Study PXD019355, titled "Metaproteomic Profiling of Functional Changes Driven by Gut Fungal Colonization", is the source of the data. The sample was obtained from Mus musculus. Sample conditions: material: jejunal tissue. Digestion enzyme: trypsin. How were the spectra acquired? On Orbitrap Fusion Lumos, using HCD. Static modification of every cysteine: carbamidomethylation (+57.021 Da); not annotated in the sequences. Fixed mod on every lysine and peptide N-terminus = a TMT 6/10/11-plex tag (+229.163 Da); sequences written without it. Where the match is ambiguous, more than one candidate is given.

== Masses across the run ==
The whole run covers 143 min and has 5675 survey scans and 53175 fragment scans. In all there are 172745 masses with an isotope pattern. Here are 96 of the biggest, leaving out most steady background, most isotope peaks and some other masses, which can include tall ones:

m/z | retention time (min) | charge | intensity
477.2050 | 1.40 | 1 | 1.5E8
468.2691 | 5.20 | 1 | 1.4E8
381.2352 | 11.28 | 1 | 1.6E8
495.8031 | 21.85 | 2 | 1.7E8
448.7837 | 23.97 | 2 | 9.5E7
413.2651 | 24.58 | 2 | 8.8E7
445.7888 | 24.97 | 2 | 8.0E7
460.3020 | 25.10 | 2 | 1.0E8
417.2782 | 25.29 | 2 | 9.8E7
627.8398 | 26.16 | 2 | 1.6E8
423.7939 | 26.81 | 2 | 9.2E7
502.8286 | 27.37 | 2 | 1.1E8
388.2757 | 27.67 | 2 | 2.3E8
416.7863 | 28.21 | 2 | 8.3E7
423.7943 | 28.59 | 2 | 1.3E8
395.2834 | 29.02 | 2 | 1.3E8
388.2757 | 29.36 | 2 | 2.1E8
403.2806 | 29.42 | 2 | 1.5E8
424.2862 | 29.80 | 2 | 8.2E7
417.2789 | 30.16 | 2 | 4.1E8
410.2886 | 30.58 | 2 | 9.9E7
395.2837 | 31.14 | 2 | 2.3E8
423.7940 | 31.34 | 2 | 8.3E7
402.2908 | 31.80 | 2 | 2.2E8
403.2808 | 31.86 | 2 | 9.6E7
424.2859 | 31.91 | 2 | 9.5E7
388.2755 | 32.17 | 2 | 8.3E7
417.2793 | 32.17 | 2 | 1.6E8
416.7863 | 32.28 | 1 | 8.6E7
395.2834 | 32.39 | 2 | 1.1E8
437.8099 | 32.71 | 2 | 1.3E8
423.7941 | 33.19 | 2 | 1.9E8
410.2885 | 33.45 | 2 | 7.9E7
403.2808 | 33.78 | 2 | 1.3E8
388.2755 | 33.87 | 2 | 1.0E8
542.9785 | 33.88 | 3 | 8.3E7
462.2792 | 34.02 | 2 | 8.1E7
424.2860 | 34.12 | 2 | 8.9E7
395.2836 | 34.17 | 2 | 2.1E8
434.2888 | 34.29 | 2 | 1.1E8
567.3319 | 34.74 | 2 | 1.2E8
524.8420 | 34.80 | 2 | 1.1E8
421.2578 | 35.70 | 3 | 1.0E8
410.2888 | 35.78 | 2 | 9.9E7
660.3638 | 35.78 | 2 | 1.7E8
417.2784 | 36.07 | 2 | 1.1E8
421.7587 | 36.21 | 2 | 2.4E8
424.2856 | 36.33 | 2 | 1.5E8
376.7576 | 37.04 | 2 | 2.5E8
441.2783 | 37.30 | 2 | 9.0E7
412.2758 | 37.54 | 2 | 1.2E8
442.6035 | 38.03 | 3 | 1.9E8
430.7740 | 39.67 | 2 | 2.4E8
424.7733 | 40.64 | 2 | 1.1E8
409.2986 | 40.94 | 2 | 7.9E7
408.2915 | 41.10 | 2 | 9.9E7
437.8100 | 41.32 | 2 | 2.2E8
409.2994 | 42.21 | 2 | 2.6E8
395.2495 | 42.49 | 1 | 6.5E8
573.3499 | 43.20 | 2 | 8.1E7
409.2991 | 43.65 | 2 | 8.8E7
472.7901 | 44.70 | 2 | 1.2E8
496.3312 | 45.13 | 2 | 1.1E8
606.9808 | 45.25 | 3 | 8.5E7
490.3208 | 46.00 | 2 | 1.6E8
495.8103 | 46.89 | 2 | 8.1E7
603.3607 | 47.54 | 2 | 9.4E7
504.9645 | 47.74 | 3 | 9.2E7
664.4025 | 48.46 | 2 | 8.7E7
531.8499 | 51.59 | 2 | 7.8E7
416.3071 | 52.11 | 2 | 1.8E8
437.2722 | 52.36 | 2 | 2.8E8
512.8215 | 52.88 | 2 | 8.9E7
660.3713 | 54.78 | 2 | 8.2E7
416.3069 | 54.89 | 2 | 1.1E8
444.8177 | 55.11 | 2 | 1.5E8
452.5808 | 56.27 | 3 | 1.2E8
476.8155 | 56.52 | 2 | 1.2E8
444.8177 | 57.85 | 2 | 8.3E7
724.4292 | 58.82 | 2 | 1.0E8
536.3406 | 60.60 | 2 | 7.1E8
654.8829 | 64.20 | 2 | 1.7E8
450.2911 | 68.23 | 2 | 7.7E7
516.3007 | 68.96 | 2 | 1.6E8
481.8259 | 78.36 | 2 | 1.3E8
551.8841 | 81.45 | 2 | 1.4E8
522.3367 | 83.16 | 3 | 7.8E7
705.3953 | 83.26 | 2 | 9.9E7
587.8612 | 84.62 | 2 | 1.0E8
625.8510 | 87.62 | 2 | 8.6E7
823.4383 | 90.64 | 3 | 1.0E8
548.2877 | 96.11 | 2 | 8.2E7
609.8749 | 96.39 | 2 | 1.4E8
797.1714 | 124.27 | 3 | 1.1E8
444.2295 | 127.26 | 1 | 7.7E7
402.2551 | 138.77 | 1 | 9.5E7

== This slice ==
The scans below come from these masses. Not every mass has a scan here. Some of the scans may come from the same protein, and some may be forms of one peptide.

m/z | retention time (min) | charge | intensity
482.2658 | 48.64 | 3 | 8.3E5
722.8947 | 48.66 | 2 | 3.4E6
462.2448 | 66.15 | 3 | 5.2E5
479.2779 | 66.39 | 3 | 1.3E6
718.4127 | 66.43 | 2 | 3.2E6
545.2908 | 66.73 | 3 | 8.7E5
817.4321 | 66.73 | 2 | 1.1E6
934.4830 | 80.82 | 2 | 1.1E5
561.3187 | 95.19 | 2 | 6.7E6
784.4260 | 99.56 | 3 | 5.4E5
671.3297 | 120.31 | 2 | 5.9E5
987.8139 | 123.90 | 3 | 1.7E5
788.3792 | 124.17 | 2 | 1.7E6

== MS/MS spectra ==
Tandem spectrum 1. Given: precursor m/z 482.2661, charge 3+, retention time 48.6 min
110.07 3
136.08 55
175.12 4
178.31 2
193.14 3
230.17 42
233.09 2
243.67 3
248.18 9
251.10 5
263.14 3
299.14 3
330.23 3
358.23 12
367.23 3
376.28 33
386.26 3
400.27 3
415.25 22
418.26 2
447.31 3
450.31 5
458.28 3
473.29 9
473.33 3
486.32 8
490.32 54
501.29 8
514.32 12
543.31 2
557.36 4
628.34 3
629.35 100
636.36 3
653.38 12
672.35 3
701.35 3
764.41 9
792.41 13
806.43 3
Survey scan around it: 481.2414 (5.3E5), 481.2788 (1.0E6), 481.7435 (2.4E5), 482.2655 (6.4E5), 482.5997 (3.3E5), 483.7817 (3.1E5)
Assigned peaks: [(136.08, "Imm-Y"), (230.17, "cleaved tag"), (330.23, "a1"), (358.23, "b1"), (376.28, "y1"), (415.25, "b2"), (473.29, "y2-NH3"), (486.32, "a3"), (490.32, "y2"), (514.32, "b3"), (629.35, "b4"), (636.36, "y3-NH3"), (653.38, "y3"), (764.41, "a5"), (792.41, "b5")]
Match: QGVDYYNK
ID confidence: 0.99
Close rivals: none in contention

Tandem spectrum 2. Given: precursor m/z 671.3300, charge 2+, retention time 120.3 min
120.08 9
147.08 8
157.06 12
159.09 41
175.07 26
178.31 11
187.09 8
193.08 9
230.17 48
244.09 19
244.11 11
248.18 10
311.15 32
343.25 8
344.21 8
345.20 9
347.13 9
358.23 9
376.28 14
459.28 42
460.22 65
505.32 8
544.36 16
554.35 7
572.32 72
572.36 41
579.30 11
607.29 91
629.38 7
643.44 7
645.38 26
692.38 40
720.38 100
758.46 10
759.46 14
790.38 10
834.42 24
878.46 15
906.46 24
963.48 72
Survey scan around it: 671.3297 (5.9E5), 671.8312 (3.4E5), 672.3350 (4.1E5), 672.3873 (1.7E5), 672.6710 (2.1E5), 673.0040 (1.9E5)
Assigned peaks: [(120.08, "Imm-F"), (159.09, "Imm-W"), (175.07, "y2-H2O"), (193.08, "y2"), (230.17, "cleaved tag"), (244.11, "int(WG)"), (345.20, "b1"), (460.22, "b2"), (579.30, "a3"), (607.29, "b3"), (692.38, "a4"), (720.38, "b4"), (878.46, "a5"), (906.46, "b5"), (963.48, "b6")]
Match: DDFLWGVSSS
ID confidence: 0.99
Close rivals: none in contention

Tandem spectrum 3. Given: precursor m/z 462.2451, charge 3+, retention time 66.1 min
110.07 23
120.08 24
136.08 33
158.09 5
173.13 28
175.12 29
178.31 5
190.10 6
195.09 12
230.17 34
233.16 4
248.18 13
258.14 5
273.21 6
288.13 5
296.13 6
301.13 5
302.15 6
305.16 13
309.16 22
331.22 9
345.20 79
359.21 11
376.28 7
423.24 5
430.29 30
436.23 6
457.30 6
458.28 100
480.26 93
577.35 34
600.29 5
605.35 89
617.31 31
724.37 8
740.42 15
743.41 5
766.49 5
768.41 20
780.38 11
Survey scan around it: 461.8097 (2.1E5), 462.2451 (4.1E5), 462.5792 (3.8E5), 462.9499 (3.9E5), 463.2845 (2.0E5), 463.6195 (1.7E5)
Assigned peaks: [(110.07, "Imm-H"), (120.08, "Imm-F"), (136.08, "Imm-Y"), (158.09, "y1-NH3"), (175.12, "y1"), (195.09, "int(HG)"), (230.17, "cleaved tag"), (296.13, "int(HGT)"), (301.13, "int(YH)"), (305.16, "y2-NH3"), (309.16, "y5^2"), (345.20, "b1"), (423.24, "y3"), (430.29, "a2"), (458.28, "b2"), (480.26, "y4"), (577.35, "a3"), (600.29, "y5-NH3"), (605.35, "b3"), (617.31, "y5"), (740.42, "a4"), (768.41, "b4"), (780.38, "y6")]
Match: DLFYHGTFR
ID confidence: 0.99
Close rivals: none in contention

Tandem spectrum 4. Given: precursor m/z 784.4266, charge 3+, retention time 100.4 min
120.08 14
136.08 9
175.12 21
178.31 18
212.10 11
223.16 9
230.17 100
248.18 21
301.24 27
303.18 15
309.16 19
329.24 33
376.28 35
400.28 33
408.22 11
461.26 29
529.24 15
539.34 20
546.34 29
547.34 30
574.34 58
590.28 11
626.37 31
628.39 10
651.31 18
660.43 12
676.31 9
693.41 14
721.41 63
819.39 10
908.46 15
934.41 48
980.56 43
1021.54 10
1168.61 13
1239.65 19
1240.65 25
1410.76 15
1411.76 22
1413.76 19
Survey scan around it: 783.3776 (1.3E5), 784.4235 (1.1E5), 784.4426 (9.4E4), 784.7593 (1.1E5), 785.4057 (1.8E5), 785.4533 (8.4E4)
Assigned peaks: [(120.08, "Imm-F"), (136.08, "Imm-Y"), (230.17, "cleaved tag"), (309.16, "int(PPN)"), (376.28, "y1"), (408.22, "int(PPNV)"), (461.26, "b3"), (539.34, "y2"), (546.34, "a4"), (574.34, "b4"), (626.37, "y3"), (651.31, "int(PPNVQD)"), (693.41, "a5"), (721.41, "b5"), (980.56, "y7"), (1239.65, "b10-NH3"), (1240.65, "b10-NH3 isotope")]
Match: SSGIFPPNVQDPGSLSYK
ID confidence: 0.90
Close rivals: none in contention

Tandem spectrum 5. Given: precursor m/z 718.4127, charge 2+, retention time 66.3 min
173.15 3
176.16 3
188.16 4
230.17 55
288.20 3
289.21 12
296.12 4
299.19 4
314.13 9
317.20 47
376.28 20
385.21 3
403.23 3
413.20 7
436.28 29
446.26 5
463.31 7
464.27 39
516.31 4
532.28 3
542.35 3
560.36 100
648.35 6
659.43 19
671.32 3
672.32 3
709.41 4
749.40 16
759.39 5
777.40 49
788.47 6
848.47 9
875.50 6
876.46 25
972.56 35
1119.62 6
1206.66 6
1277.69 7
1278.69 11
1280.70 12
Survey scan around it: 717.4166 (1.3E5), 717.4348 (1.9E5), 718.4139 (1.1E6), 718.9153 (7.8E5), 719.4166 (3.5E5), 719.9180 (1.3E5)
Assigned peaks: [(230.17, "cleaved tag"), (289.21, "a1"), (296.12, "int(PSE-H2O)"), (314.13, "int(PSE)"), (317.20, "b1"), (376.28, "y1"), (413.20, "int(PSEV)"), (436.28, "a2"), (446.26, "b2-H2O"), (463.31, "y2"), (464.27, "b2"), (542.35, "y3-H2O"), (560.36, "y3"), (648.35, "b4"), (659.43, "y4"), (709.41, "prec-H2O^2"), (749.40, "a5"), (759.39, "b5-H2O"), (777.40, "b5"), (788.47, "y5"), (848.47, "a6"), (875.50, "y6"), (876.46, "b6"), (972.56, "y7"), (1119.62, "y8")]
Match: SFPSEVPSK
ID confidence: 0.99
Close rivals: none in contention

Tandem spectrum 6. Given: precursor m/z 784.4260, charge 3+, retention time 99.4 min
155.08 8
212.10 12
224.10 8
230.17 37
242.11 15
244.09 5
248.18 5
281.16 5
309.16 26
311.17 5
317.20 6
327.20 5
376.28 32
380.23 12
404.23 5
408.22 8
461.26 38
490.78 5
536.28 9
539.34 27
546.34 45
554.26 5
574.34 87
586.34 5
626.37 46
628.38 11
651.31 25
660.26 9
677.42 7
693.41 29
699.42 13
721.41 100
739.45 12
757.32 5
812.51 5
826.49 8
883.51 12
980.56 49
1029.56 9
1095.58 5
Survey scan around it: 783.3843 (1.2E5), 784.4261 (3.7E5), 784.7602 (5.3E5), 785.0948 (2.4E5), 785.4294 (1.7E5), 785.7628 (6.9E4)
The same precursor as scan 4. Recurring here: scan 4's b3, b4, b5, y1, y2, y3 and y7.
Assigned peaks: [(155.08, "int(PG)"), (212.10, "int(PN)"), (224.10, "int(PGS-H2O)"), (230.17, "cleaved tag"), (242.11, "int(PGS)"), (244.09, "int(QD)"), (309.16, "int(PPN)"), (311.17, "int(PNV)"), (317.20, "b1"), (376.28, "y1"), (404.23, "b2"), (408.22, "int(PPNV)"), (461.26, "b3"), (490.78, "y7^2"), (536.28, "int(PPNVQ)"), (539.34, "y2"), (546.34, "a4"), (554.26, "int(PNVQD)"), (574.34, "b4"), (626.37, "y3"), (651.31, "int(PPNVQD)"), (693.41, "a5"), (721.41, "b5"), (739.45, "y4"), (826.49, "y5"), (883.51, "y6"), (980.56, "y7"), (1029.56, "b8"), (1095.58, "y8")]
Match: SSGIFPPNVQDPGSLSYK
ID confidence: 0.99
Close rivals: none in contention

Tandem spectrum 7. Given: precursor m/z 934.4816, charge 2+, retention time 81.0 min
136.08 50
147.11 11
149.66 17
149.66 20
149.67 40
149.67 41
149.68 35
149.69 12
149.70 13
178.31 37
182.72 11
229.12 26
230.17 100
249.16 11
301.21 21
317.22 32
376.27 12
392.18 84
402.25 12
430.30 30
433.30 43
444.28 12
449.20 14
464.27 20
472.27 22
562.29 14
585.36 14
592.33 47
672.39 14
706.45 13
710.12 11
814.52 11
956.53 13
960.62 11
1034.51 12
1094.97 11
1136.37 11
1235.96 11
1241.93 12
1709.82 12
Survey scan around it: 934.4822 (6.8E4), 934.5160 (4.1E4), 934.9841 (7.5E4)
Assigned peaks: [(136.08, "Imm-Y"), (230.17, "cleaved tag"), (301.21, "b1"), (376.27, "y1"), (433.30, "y2"), (464.27, "b2"), (592.33, "b3"), (1034.51, "y8")]
Match: AYQIEGGWDADGK
ID confidence: 0.99
Close rivals: none in contention

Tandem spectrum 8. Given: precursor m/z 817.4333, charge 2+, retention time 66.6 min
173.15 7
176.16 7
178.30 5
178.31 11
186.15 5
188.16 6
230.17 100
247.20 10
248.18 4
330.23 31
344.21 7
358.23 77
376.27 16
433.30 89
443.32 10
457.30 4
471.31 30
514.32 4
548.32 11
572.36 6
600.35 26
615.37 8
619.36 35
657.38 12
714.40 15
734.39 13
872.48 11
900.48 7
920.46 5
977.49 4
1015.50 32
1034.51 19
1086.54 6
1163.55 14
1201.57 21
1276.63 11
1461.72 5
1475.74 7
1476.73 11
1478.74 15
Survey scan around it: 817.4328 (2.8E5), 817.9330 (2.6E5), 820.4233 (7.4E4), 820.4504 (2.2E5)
Against scan 7, this peptide measures about 234.10 Da lighter. Recurring here: that scan's y1, y2 and y8. Shifted by that mass: scan 7's b3 to 358.23 (b1 here).
Assigned peaks: [(230.17, "cleaved tag"), (330.23, "a1"), (358.23, "b1"), (376.27, "y1"), (433.30, "y2"), (443.32, "a2"), (471.31, "b2"), (548.32, "y3"), (572.36, "a3"), (600.35, "b3"), (619.36, "y4"), (657.38, "b4"), (714.40, "b5"), (734.39, "y5"), (872.48, "a6"), (900.48, "b6"), (920.46, "y6"), (977.49, "y7"), (1015.50, "b7"), (1034.51, "y8"), (1086.54, "b8"), (1163.55, "y9"), (1201.57, "b9"), (1276.63, "y10")]
Match: QIEGGWDADGK
ID confidence: 0.99
Close rivals: none in contention

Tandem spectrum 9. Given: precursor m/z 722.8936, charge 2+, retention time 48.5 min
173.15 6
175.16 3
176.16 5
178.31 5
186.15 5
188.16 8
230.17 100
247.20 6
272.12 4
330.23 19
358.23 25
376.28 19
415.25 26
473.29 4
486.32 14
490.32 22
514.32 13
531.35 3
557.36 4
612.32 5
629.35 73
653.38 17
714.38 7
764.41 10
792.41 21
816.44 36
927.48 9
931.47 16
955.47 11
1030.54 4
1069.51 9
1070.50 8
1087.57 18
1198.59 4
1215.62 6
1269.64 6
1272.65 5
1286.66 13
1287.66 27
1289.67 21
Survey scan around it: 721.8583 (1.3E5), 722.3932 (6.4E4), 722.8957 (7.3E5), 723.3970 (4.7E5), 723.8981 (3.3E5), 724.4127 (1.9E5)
The same neutral mass as scan 1, in a different charge state and at about the same time. The peaks in common include scan 1's b1, b2, b3, b4, b5, y1, y2 and y3.
Assigned peaks: [(230.17, "cleaved tag"), (272.12, "int(GVD)"), (330.23, "a1"), (358.23, "b1"), (376.28, "y1"), (415.25, "b2"), (473.29, "y2-NH3"), (486.32, "a3"), (490.32, "y2"), (514.32, "b3"), (612.32, "b4-NH3"), (629.35, "b4"), (653.38, "y3"), (714.38, "prec-NH3^2"), (764.41, "a5"), (792.41, "b5"), (816.44, "y4"), (927.48, "a6"), (931.47, "y5"), (955.47, "b6"), (1030.54, "y6"), (1069.51, "b7"), (1087.57, "y7")]
Match: QGVDYYNK
ID confidence: 0.99
Close rivals: none in contention

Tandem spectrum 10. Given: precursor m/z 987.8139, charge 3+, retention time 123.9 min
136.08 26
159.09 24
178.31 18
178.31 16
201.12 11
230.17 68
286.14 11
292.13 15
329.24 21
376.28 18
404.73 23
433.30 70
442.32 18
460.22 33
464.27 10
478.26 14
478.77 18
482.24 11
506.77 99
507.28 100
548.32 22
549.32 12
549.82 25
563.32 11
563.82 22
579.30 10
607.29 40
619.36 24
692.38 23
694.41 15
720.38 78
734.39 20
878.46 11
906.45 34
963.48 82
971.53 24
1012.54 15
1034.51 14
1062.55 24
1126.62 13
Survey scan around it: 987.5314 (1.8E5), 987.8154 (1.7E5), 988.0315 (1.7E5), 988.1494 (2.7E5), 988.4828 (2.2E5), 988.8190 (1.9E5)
Compared with scan 7, the neutral mass is about 1093.47 Da heavier. Shared peaks include scan 7's y1, y2 and y8.
Assigned peaks: [(136.08, "Imm-Y"), (159.09, "Imm-W"), (230.17, "cleaved tag"), (292.13, "int(YQ)"), (376.28, "y1"), (433.30, "y2"), (460.22, "b2"), (548.32, "y3"), (579.30, "a3"), (607.29, "b3"), (619.36, "y4"), (692.38, "a4"), (720.38, "b4"), (734.39, "y5"), (878.46, "a5"), (906.45, "b5"), (963.48, "b6"), (1034.51, "y8"), (1062.55, "b7")]
Match: DDFLWGVSSSAYQIEGGWDADGK
ID confidence: 0.99
Close rivals: none in contention

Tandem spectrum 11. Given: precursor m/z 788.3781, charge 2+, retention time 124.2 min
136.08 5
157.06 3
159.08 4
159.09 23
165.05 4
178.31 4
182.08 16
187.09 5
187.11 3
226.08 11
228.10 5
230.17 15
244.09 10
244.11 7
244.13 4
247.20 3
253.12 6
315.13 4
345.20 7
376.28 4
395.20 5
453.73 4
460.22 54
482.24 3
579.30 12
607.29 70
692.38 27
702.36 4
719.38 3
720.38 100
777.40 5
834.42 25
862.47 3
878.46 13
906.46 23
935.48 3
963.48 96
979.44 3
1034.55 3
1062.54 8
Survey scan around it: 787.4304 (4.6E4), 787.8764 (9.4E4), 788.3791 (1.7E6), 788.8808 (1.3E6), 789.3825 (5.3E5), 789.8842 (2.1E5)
Relative to scan 2, this peptide measures about 234.10 Da heavier. The peaks in common include scan 2's b1, b2, b3, b4, b5 and b6.
Assigned peaks: [(136.08, "Imm-Y"), (159.08, "int(SA)"), (159.09, "Imm-W"), (182.08, "y1"), (187.11, "int(VS)"), (230.17, "cleaved tag"), (244.11, "int(WG)"), (244.13, "int(GVS)"), (253.12, "y2"), (345.20, "b1"), (460.22, "b2"), (579.30, "a3"), (607.29, "b3"), (692.38, "a4"), (702.36, "b4-H2O"), (720.38, "b4"), (878.46, "a5"), (906.46, "b5"), (935.48, "a6"), (963.48, "b6"), (1034.55, "a7"), (1062.54, "b7")]
Match: DDFLWGVSSSAY
ID confidence: 0.99
Close rivals: none in contention

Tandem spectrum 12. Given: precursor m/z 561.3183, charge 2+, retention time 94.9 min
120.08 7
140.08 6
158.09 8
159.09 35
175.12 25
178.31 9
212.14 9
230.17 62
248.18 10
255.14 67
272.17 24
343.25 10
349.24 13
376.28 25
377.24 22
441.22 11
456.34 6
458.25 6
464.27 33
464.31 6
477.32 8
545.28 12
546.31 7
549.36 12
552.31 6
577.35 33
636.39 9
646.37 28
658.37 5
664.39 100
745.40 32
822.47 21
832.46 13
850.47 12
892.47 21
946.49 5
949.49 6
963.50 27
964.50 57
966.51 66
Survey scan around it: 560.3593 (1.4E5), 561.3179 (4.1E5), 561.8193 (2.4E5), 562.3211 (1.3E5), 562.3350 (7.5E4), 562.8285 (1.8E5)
Assigned peaks: [(120.08, "Imm-F"), (158.09, "y1-NH3"), (159.09, "Imm-W"), (175.12, "y1"), (230.17, "cleaved tag"), (255.14, "y2-NH3"), (272.17, "y2"), (349.24, "a1"), (377.24, "b1"), (441.22, "y3-NH3"), (458.25, "y3"), (464.27, "b2"), (545.28, "y4"), (549.36, "a3"), (552.31, "prec-H2O^2"), (577.35, "b3"), (636.39, "a4"), (646.37, "b4-H2O"), (658.37, "y5"), (664.39, "b4"), (745.40, "y6"), (822.47, "a5"), (832.46, "b5-H2O"), (850.47, "b5")]
Match: FSISWPR
ID confidence: 0.99
Close rivals: none in contention

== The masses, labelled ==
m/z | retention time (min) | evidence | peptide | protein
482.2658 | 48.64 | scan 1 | QGVDYYNK | Lct
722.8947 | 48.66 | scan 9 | QGVDYYNK | Lct
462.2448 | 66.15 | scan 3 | DLFYHGTFR | Lct
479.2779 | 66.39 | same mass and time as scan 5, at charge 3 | SFPSEVPSK | Lct
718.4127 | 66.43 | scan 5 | SFPSEVPSK | Lct
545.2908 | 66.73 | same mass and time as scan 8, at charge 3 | QIEGGWDADGK | Lct
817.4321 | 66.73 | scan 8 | QIEGGWDADGK | Lct
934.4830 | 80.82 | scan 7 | AYQIEGGWDADGK | Lct
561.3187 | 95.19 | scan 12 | FSISWPR | Lct (or a close relative)
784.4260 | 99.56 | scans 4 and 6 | SSGIFPPNVQDPGSLSYK | Lct
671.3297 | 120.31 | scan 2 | DDFLWGVSSS | Lct
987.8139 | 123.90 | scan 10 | DDFLWGVSSSAYQIEGGWDADGK | Lct
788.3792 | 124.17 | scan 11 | DDFLWGVSSSAY | Lct

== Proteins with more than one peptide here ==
- Scans 1, 2, 3, 4, 5, 6, 7, 8, 9, 10, 11 and 12: 10 peptides of Lactase/phlorizin hydrolase (Lct, F8VPT3). These scans cover residues 874-882, 899-930, 979-985, 998-1005 and 1078-1095 of its 1931 residues. 1 of the peptides could also come from a close relative.